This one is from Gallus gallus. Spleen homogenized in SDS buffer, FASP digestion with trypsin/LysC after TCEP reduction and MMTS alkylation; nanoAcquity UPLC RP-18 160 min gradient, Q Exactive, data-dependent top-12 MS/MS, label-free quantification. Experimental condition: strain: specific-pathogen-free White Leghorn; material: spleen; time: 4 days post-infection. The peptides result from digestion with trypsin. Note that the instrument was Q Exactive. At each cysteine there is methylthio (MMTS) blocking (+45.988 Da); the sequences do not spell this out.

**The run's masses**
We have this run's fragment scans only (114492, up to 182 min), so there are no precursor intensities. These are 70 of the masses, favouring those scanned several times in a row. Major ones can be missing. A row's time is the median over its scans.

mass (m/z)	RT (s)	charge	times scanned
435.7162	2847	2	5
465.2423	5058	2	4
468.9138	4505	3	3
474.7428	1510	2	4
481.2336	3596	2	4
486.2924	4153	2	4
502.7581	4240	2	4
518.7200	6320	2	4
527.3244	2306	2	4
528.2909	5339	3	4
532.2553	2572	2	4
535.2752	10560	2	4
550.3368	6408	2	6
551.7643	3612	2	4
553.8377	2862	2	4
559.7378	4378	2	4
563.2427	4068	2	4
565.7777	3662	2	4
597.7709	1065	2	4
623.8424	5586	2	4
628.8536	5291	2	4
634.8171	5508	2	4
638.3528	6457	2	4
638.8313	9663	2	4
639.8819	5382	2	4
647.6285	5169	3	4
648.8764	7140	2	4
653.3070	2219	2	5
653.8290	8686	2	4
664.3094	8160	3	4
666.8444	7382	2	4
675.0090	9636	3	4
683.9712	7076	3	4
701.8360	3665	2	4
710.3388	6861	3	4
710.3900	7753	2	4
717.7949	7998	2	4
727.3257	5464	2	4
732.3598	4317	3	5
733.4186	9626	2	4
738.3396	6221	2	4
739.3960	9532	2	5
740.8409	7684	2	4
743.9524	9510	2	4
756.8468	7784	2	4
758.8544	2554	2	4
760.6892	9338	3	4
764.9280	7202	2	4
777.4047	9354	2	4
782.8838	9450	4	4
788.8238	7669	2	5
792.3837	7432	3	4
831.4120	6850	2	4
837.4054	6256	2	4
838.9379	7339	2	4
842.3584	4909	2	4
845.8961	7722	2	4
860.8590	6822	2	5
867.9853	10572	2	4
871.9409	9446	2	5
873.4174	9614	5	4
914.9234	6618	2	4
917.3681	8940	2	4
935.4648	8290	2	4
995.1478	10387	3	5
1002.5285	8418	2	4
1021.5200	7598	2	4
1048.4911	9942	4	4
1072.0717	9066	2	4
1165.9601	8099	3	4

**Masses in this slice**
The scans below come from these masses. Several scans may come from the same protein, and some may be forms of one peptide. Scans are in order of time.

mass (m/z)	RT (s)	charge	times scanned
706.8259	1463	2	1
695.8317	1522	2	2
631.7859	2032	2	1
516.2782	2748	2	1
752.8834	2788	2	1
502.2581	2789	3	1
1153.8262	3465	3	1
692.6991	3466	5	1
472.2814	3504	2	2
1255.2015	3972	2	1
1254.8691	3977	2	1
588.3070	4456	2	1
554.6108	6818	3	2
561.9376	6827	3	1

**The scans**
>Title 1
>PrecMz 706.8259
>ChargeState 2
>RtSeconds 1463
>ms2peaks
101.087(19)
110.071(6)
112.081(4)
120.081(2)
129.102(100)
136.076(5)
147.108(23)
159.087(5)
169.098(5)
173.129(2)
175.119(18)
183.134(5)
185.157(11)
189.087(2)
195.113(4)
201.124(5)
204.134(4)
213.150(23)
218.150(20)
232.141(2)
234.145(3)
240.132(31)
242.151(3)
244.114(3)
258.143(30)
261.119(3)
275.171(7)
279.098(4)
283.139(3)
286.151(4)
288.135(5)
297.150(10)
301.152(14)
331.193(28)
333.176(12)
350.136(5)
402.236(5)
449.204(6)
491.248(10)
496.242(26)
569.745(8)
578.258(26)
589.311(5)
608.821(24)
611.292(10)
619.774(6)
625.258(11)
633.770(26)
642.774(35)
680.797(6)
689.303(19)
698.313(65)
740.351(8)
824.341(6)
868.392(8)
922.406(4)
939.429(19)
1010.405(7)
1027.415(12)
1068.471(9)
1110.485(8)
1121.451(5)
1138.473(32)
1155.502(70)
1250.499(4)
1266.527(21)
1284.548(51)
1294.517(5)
Matched peaks: y1-H2O (129.102); y9 (1155.502); prec-NH3++ (698.313); y10 (1284.548); y10++ (642.774); b9 (1138.473); b2-H2O (240.132); b2 (258.143); b10++ (633.770); y9++ (578.258); b10 (1266.527); y7 (939.429); b10-NH3++ (625.258); y8 (1068.471); a9 (1110.485); y6 (868.392); b9++ (569.745); y2 (275.171); b8 (1010.405); b7 (824.341); b9-NH3 (1121.451); y4 (589.311); y7-NH3 (922.406)
Likeliest peptide: KESEAQEWQQK, carrying a sodium ion in place of a proton (+21.982 Da) at an undetermined site [90%]
Protein: Moesin (MSN, A0A1D5NYK7)

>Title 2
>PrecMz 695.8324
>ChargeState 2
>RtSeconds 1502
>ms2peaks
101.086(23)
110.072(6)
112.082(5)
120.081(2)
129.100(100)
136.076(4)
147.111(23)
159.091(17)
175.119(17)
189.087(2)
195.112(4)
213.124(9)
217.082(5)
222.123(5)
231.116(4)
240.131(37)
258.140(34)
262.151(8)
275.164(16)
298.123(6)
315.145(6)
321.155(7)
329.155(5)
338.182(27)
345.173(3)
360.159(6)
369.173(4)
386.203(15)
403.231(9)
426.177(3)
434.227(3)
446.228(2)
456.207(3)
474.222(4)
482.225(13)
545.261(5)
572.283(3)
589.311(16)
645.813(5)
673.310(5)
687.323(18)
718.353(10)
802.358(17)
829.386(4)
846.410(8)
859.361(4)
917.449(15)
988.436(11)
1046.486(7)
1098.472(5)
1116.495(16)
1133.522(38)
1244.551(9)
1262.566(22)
Compared with scan 1, the neutral mass is about 21.99 Da lighter. Shared peaks include scan 1's b2 and y4. Moved by the same mass: scan 1's b7 to 802.358, b8 to 988.436, b9 to 1116.495, b10 to 1244.551, y6 to 846.410.
Matched peaks: y1-H2O (129.100); y9 (1133.522); b2-H2O (240.131); b2 (258.140); y1 (147.111); y10 (1262.566); prec-NH3++ (687.323); b7 (802.358); immonium W (159.091); y4 (589.311); b9 (1116.495); y3-NH3 (386.203); y7 (917.449); b8 (988.436); y5 (718.353); b10 (1244.551); y3 (403.231); y6 (846.410); y8 (1046.486); internal WQ (315.145); b5 (545.261); b9-H2O (1098.472); internal ES (217.082); b6 (673.310); y6-NH3 (829.386); b4 (474.222); b3 (345.173); y4-NH3 (572.283); b4-H2O (456.207); internal ES-CO (189.087)
Likeliest peptide: KESEAQEWQQK [99%]
Protein: Moesin (MSN, A0A1D5NYK7)

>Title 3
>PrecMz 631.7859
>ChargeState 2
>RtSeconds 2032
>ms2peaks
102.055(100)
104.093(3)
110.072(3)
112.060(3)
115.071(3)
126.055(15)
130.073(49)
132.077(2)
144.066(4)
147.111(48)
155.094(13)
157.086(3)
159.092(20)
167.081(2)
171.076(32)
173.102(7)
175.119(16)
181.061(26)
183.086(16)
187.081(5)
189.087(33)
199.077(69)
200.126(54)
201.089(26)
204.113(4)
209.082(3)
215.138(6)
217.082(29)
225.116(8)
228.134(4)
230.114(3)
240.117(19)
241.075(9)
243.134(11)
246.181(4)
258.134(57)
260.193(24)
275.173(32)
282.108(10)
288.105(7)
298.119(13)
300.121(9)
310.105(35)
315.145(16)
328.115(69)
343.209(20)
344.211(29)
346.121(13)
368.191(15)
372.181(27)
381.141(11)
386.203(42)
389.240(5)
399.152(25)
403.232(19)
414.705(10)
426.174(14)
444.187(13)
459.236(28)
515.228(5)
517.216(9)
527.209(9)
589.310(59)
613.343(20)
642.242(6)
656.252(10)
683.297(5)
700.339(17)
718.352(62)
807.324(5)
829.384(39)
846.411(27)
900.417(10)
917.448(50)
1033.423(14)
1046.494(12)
Relative to scan 2, the neutral mass is about 128.09 Da lighter. Shared peaks include that scan's y1, y3, y4, y5, y6, y7 and y8. Moved by the same mass: scan 2's b3 to 217.082 (b2 here), b4 to 346.121 (b3 here).
Matched peaks: a1 (102.055); b3-H2O (328.115); y5 (718.352); y4 (589.310); y7 (917.448); y1 (147.111); y3-NH3 (386.203); y6-NH3 (829.384); a2 (189.087); y2 (275.173); b2 (217.082); y7++ (459.236); y6 (846.411); internal EA (201.089); b4-H2O (399.152); immonium W (159.092); y3 (403.232); y5-H2O (700.339); internal WQ (315.145); internal QEW-H2O (426.174); internal QEW (444.187); b3 (346.121); y8 (1046.494); y6-H2O++ (414.705); b6-H2O (656.252); y7-NH3 (900.417); b5-H2O (527.209); y8-NH3++ (515.228)
Likeliest peptide: ESEAQEWQQK [99%]
Protein: Moesin (MSN, A0A1D5NYK7)

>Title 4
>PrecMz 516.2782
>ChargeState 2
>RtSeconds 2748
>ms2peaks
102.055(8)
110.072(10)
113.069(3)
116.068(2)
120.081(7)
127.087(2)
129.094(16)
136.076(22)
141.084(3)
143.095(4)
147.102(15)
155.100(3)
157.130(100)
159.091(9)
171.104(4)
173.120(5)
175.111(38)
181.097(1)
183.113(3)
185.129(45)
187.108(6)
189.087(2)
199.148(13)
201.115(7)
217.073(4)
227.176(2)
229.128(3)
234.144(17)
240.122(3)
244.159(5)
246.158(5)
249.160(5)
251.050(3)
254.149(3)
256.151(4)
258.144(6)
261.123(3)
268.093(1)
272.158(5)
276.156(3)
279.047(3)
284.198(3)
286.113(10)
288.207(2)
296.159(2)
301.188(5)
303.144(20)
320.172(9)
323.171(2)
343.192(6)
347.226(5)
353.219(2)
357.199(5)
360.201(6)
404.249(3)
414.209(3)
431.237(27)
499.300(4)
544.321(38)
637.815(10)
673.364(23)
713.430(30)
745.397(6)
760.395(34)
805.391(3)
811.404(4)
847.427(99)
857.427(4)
Matched peaks: y8 (847.427); b2 (185.129); y5 (544.321); y7 (760.395); y4 (431.237); y6 (673.364); immonium E (102.055); y3 (360.201); b3 (272.158); y2 (246.158); b3-H2O (254.149); y2-NH3 (229.128); y4-NH3 (414.209)
Likeliest peptide: ALSSELANAR [99%]
Protein: Moesin (MSN, A0A1D5NYK7)

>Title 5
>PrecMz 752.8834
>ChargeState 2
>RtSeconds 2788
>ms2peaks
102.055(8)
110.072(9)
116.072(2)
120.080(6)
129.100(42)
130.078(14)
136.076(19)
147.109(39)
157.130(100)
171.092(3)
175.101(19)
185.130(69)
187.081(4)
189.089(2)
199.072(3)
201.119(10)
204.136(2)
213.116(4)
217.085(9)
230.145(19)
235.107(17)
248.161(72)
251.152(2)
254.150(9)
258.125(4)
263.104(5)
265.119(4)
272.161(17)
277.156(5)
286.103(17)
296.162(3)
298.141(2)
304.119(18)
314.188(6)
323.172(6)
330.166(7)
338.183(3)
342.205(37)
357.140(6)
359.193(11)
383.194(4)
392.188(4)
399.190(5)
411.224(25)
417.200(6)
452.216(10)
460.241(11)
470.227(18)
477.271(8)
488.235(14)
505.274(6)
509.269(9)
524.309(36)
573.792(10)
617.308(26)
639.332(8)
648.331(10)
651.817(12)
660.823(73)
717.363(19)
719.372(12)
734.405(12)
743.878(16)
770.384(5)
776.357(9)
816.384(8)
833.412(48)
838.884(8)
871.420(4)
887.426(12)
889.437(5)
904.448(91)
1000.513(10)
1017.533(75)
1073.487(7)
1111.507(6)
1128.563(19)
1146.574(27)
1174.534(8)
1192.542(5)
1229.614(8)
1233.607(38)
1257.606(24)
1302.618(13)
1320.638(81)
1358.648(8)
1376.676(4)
Compared with scan 4, the neutral mass is about 473.21 Da heavier. The peaks in common include that scan's b2 and b3. Shifted by that mass: that scan's y2 to 719.372 (y6 here), y3 to 833.412 (y7 here), y4 to 904.448 (y8 here), y5 to 1017.533 (y9 here), y6 to 1146.574 (y10 here).
Matched peaks: y8 (904.448); y12 (1320.638); y9 (1017.533); y12++ (660.823); y2 (248.161); b2 (185.130); y7 (833.412); y11 (1233.607); y10 (1146.574); y11++ (617.308); b12 (1257.606); y13++ (717.363); b11 (1128.563); b5-H2O (470.227); b3 (272.161); prec-H2O++ (743.878); b5 (488.235); y12-H2O (1302.618); y8-NH3 (887.426); y6 (719.372); y12-H2O++ (651.817); a5 (460.241); b4 (359.193); y10++ (573.792); y5 (648.331); y9-NH3 (1000.513); y9++ (509.269); b3-H2O (254.150); y7-NH3 (816.384); immonium E (102.055); b13 (1358.648); a12 (1229.614); internal SEL (330.166); internal LSSE (417.200)
Likeliest peptide: ALSSELANARDETK [99%]
Protein: Moesin (MSN, A0A1D5NYK7)

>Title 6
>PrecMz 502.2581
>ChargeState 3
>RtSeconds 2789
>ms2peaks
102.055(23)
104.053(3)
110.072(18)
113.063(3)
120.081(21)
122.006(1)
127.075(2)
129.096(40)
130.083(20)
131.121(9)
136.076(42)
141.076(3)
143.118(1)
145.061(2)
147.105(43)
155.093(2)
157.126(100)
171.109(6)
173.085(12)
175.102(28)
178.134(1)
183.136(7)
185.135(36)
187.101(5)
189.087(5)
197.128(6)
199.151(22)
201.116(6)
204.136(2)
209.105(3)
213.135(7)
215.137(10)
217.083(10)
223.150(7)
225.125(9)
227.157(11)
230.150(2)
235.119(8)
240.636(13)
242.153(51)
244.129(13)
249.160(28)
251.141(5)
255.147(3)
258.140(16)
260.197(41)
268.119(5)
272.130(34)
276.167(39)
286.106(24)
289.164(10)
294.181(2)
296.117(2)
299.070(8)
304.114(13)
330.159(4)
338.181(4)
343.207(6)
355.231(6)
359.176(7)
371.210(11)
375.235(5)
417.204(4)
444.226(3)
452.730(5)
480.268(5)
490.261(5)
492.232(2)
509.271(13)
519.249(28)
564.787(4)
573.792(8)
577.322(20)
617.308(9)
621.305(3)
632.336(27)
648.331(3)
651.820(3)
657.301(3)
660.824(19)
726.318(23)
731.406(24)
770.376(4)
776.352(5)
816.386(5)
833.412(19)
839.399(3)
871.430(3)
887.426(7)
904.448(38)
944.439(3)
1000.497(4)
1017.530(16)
The same neutral mass as scan 5, in a different charge state and at about the same time. Recurring here: scan 5's y5, y7, y8, y9, y9++, y10++, y11++ and y12++.
Matched peaks: y8 (904.448); immonium E (102.055); y12++ (660.824); y7 (833.412); y9 (1017.530); y9++ (509.271); y11++ (617.308); y10++ (573.792); y8-NH3 (887.426); y7-NH3 (816.386); y8++ (452.730); b11++ (564.787); y7++ (417.204); y9-NH3 (1000.497); y12-H2O++ (651.820); y5 (648.331); y2-H2O (230.150); y4 (492.232)
Likeliest peptide: ALSSELANARDETK [90%]
Protein: Moesin (MSN, A0A1D5NYK7)
Probably mixed in: YICPHAPR, charge 2, m/z 501.74; its peaks: y3 (343.207); y4 (480.268); y5 (577.322); y6 (726.318); y7 (839.399)

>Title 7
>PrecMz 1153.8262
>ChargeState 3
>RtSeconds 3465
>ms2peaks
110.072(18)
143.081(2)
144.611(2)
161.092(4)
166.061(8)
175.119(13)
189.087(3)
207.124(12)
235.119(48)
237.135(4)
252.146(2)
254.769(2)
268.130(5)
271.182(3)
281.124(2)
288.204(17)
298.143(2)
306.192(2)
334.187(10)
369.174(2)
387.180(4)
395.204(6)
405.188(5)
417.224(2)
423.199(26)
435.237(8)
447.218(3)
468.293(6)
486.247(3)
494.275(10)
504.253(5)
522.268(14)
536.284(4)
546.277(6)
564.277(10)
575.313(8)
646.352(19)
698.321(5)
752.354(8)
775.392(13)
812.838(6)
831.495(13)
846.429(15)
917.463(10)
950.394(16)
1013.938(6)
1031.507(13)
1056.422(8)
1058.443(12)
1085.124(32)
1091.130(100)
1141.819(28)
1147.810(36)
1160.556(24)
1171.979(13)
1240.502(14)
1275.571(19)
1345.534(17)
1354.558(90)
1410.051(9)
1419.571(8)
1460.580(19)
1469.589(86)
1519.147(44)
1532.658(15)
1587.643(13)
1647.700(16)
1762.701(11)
Matched peaks: y29+++ (1091.130); y24++ (1354.558); y26++ (1469.589); internal PH (235.119); y27++ (1519.147); prec-H2O+++ (1147.810); b4 (423.199); y11 (1160.556); y12 (1275.571); y26-H2O++ (1460.580); y6 (646.352); immonium H (110.072); y2 (288.204); y24-H2O++ (1345.534); y15 (1647.700); y17++ (950.394); y14 (1532.658); y8 (846.429); y22++ (1240.502); b5 (522.268); y28++ (1587.643); y21++ (1171.979); y10 (1031.507); y1 (175.119); y7 (775.392); internal PH-CO (207.124); y16 (1762.701); y9 (917.463); internal PHV (334.187); internal PHVTE (564.277); y25-H2O++ (1410.051); y5 (575.313); b7 (752.354); a4 (395.204); b4-H2O (405.188); b5-H2O (504.253); b3-H2O (268.130); a2 (161.092); internal HV (237.135); b2 (189.087); internal AA (143.081)
Likeliest peptide: STPHVTEPMHAENEHDDEQDENAAEASAELR [99%]
Protein: Moesin (MSN, A0A1D5NYK7)

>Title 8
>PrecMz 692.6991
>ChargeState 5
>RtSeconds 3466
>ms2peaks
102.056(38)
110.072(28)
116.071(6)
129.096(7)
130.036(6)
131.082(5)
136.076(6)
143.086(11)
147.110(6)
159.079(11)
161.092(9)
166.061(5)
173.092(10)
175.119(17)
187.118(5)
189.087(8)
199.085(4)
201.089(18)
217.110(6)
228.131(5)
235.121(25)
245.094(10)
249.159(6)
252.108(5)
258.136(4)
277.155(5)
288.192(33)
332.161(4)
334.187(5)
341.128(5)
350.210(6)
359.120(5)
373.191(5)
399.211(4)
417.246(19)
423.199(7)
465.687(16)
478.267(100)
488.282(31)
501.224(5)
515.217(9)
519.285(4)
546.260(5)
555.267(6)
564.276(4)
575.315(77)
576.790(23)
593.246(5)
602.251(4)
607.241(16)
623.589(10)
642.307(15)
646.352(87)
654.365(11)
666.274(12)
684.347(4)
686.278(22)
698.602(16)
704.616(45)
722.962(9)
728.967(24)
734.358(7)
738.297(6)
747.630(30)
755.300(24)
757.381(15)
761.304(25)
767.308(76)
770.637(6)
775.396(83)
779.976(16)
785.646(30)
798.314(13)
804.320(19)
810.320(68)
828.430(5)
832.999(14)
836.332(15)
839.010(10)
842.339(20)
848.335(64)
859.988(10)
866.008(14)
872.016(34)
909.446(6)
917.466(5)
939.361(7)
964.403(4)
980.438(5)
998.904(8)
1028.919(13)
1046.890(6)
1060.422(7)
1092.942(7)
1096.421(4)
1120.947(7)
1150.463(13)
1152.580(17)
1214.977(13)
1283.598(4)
The same neutral mass as scan 7, in a different charge state and at about the same time. Shared peaks include that scan's b2, b4, y1, y5, y6, y7 and y9.
Matched peaks: y6 (646.352); y7 (775.396); y5 (575.315); b20+++ (767.308); b21+++ (810.320); b22+++ (848.335); immonium E (102.056); b23+++ (872.016); y4 (488.282); immonium H (110.072); internal PH (235.121); b19+++ (728.967); b18+++ (686.278); y3 (417.246); internal AE (201.089); y1 (175.119); y7-H2O (757.381); b20++ (1150.463); b21++ (1214.977); b18++ (1028.919); internal AE-CO (173.092); a2 (161.092); b2 (189.087); b4 (423.199); b19++ (1092.942); b9 (980.438); y9 (917.466); internal DEN (359.120); internal PHV (334.187); y8-H2O (828.430); b17++ (964.403); internal PHVTE (564.276)
Likeliest peptide: STPHVTEPMHAENEHDDEQDENAAEASAELR [99%]
Protein: Moesin (MSN, A0A1D5NYK7)

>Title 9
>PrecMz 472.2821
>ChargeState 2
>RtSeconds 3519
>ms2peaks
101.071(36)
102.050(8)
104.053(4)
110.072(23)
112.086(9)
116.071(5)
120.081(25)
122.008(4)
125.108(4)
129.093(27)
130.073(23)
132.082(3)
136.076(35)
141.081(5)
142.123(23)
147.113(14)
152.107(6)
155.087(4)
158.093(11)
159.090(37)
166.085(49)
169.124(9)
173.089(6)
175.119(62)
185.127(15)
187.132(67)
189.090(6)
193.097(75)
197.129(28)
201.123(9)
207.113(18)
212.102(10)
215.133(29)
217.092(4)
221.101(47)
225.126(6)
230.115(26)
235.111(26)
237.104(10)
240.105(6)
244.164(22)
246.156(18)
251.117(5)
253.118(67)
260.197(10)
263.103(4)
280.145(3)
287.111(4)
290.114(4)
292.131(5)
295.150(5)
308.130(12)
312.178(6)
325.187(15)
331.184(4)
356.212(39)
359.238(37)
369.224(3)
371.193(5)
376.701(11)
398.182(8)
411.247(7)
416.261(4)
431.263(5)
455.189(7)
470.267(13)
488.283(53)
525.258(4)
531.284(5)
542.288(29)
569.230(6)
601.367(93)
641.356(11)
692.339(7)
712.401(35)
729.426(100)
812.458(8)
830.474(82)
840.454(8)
Matched peaks: y6 (729.426); y5 (601.367); y7 (830.474); y1 (175.119); y4 (488.283); y6-H2O++ (356.212); y3 (359.238); immonium Q (101.071); y6-NH3 (712.401); b2-H2O (197.129); y2 (246.156); b3-H2O (325.187); y1-NH3 (158.093); immonium R-NH3 (112.086); y7-H2O (812.458); internal QLE (371.193)
Likeliest peptide: ITQLELAR [99%]
Protein: Moesin (MSN, A0A1D5NYK7)

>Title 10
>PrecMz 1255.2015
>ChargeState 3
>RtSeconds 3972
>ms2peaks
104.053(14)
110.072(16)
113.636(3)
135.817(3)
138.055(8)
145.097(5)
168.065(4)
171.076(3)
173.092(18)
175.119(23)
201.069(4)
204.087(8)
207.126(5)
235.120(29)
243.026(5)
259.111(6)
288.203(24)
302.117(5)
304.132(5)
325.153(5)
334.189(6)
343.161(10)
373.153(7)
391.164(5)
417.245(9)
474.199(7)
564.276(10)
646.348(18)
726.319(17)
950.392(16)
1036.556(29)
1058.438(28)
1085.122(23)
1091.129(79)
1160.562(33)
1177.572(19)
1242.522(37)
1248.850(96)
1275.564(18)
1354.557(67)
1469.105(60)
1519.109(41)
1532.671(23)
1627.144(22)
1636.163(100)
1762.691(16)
Matched peaks: y29++ (1636.163); prec-H2O+++ (1248.850); y24++ (1354.557); y27++ (1519.109); y11 (1160.562); internal PH (235.120); b19++ (1058.438); y2 (288.203); y14 (1532.671); y1 (175.119); y12 (1275.564); b2 (173.092); y6 (646.348); b7 (726.319); immonium H (110.072); y17++ (950.392); immonium M (104.053); internal AAEA (343.161); internal PHVTE (564.276); y3 (417.245); b5-H2O (474.199); b4-H2O (373.153); internal PHV (334.189); b3 (304.132); a2 (145.097); b4 (391.164)
Likeliest peptide: TAMSTPHVTEPMHAENEHDDEQDENAAEASAELR picked at isotope +1 [90%]
Protein: Moesin (MSN, A0A1D5NYK7)

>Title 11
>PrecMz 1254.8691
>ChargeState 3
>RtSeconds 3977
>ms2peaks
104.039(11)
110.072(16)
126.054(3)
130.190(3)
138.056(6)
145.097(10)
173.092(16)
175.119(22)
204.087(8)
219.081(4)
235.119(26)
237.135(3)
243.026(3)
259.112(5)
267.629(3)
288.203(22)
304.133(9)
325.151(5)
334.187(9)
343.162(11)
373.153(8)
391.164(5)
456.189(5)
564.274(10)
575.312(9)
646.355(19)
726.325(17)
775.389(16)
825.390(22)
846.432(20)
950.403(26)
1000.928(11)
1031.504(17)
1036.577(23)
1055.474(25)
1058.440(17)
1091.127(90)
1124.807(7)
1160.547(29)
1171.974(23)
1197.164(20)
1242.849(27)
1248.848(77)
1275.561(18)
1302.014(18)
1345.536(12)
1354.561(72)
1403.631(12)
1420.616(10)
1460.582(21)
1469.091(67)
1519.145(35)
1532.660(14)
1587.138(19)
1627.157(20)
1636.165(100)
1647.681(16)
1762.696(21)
Compared with scan 8, this peptide measures about 303.13 Da heavier. Shared peaks include that scan's y1, y5, y6 and y7. Shifted by that mass, divided by the ion's charge: that scan's b4 to 726.325 (b7 here), b20++ to 1302.014 (b23++ here).
Matched peaks: y29++ (1636.165); prec-H2O+++ (1248.848); y24++ (1354.561); y27++ (1519.145); y11 (1160.547); y17++ (950.403); internal PH (235.119); b10 (1055.474); y21++ (1171.974); y2 (288.203); b8 (825.390); y1 (175.119); y16 (1762.696); y26-H2O++ (1460.582); y8 (846.432); y29-H2O++ (1627.157); y6 (646.355); b23++ (1302.014); y12 (1275.561); b7 (726.325); y10 (1031.504); b19++ (1058.440); y15 (1647.681); b2 (173.092); immonium H (110.072); y7 (775.389); y14 (1532.660); y13 (1403.631); y24-H2O++ (1345.536); b18++ (1000.928); internal AAEA (343.162); internal PHVTE (564.274); a2 (145.097); b13 (1420.616); internal PHV (334.187); y5 (575.312); b3 (304.133); b4-H2O (373.153); b4 (391.164); internal MS (219.081); internal HV (237.135)
Likeliest peptide: TAMSTPHVTEPMHAENEHDDEQDENAAEASAELR [99%]
Protein: Moesin (MSN, A0A1D5NYK7)

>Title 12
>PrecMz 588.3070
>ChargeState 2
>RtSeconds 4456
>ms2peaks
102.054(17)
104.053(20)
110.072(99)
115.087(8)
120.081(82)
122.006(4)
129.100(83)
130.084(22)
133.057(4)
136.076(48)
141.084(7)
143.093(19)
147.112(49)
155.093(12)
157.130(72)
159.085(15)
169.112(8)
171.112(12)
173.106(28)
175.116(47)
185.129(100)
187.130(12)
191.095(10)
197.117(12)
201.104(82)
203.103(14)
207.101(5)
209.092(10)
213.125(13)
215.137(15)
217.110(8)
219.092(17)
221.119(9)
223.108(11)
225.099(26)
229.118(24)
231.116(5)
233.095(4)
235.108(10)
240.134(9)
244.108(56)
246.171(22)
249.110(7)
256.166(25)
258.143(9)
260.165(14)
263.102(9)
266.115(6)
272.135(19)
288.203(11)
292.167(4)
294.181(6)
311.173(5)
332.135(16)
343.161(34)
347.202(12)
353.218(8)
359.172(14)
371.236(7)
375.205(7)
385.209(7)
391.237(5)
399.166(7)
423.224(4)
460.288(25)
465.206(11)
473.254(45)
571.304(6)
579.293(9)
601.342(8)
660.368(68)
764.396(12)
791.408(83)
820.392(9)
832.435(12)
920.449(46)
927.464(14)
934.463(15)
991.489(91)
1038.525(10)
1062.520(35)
Matched peaks: b2 (185.129); y9 (991.489); y7 (791.408); y6 (660.368); y8 (920.449); y10 (1062.520); y4 (460.288); b3 (256.166); immonium M (104.053); immonium E (102.054); y3 (347.202); b4 (385.209)
Likeliest peptide: LAAEMAELTAR [99%]
Protein: Moesin (MSN, A0A1D5NYK7)

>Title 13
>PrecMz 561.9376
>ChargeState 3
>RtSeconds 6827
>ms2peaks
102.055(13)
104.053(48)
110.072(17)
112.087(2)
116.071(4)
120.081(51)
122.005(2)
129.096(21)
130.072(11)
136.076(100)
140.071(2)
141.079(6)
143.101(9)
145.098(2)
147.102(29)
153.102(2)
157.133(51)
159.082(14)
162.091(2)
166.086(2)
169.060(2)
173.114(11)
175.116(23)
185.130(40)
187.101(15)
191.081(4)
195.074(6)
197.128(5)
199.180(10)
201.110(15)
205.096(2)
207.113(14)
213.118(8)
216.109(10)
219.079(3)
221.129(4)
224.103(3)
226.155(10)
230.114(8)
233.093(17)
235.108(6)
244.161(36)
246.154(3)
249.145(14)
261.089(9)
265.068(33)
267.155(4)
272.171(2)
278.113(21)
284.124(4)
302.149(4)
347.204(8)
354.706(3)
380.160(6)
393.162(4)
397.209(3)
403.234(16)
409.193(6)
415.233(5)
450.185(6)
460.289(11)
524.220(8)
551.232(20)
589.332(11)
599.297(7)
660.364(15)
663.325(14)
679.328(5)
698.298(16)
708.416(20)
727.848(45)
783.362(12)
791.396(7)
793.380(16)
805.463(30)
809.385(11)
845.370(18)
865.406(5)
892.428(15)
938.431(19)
Compared with scan 12, this peptide measures about 508.19 Da heavier. Shared peaks include that scan's y3, y4, y6 and y7.
Matched peaks: immonium M (104.053); y13++ (727.848); y1 (175.116); y6 (660.364); y12++ (663.325); immonium E (102.055); y14-NH3++ (783.362); y5 (589.332); y4 (460.289); b2 (230.114); y3 (347.204); y11++ (599.297); y7 (791.396); y2 (246.154); immonium R-NH3 (112.087)
Likeliest peptide: TQEQLAAEMAELTAR with a sodium ion in place of a proton (+21.982 Da) (unlocalised) [90%]
Protein: Moesin (MSN, A0A1D5NYK7)

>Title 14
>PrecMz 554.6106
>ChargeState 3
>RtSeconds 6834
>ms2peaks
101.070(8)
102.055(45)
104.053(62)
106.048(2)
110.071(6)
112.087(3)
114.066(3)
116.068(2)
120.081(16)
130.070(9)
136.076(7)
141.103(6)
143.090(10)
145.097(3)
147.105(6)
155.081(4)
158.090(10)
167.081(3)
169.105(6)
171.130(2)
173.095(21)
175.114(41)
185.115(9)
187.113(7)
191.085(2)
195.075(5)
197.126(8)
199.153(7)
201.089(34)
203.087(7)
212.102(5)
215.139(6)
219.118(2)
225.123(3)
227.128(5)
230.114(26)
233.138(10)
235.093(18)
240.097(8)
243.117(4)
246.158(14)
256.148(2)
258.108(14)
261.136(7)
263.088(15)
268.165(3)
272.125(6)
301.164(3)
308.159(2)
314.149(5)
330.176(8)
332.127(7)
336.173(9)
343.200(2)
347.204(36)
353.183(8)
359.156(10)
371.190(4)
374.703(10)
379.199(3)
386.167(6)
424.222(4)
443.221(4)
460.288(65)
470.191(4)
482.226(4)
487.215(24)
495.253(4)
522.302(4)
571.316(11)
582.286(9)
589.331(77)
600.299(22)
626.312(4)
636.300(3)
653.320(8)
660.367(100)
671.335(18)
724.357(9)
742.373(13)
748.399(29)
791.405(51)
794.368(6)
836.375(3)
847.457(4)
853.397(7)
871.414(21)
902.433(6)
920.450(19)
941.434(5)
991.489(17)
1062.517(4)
Compared with scan 13, the neutral mass is about 21.98 Da lighter. The peaks in common include that scan's b2, y2, y3, y4, y5, y6 and y7.
Matched peaks: y6 (660.367); y5 (589.331); y4 (460.288); immonium M (104.053); y7 (791.405); immonium E (102.055); y3 (347.204); b2 (230.114); b4 (487.215); b5 (600.299); b8 (871.414); y8 (920.450); b6 (671.335); y9 (991.489); y2 (246.158); internal QE (258.108); b7 (742.373); y5-H2O (571.316); y1-NH3 (158.090); b3 (359.156); b7-H2O (724.357); b5-H2O (582.286); immonium Q (101.070); y3-NH3 (330.176); b6-H2O (653.320); internal EQL-H2O (353.183); internal LT-H2O (197.126); internal QE-H2O (240.097); b8-H2O (853.397); internal MA (203.087); internal AEM (332.127); internal QEQ (386.167); y8-H2O (902.433); internal AAE (272.125); internal LT (215.139); b2-H2O (212.102); b4-NH3 (470.191); y10 (1062.517); internal EQL (371.190); immonium R-NH3 (112.087)
Likeliest peptide: TQEQLAAEMAELTAR [99%]
Protein: Moesin (MSN, A0A1D5NYK7)

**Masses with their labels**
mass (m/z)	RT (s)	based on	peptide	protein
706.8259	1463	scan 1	KESEAQEWQQK with a sodium ion in place of a proton (+21.982 Da); the site is not settled	MSN
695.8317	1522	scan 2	KESEAQEWQQK	MSN
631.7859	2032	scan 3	ESEAQEWQQK	MSN
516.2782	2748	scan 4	ALSSELANAR	MSN
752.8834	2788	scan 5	ALSSELANARDETK	MSN
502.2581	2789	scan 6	ALSSELANARDETK	MSN
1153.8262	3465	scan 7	STPHVTEPMHAENEHDDEQDENAAEASAELR	MSN
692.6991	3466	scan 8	STPHVTEPMHAENEHDDEQDENAAEASAELR	MSN
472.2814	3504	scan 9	ITQLELAR	MSN
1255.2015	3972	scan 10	TAMSTPHVTEPMHAENEHDDEQDENAAEASAELR picked at isotope +1	MSN
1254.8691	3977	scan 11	TAMSTPHVTEPMHAENEHDDEQDENAAEASAELR	MSN
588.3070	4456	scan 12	LAAEMAELTAR	MSN
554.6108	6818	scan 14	TQEQLAAEMAELTAR	MSN
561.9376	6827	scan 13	TQEQLAAEMAELTAR, carrying a sodium ion in place of a proton (+21.982 Da) at an undetermined site	MSN

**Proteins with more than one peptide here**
- Scans 1, 2, 3, 4, 5, 6, 7, 8, 9, 10, 11, 12, 13 and 14: 9 peptides of Moesin (MSN, A0A1D5NYK7). These scans cover residues 413-435, 438-448, 465-498 and 527-540 of its 580 residues.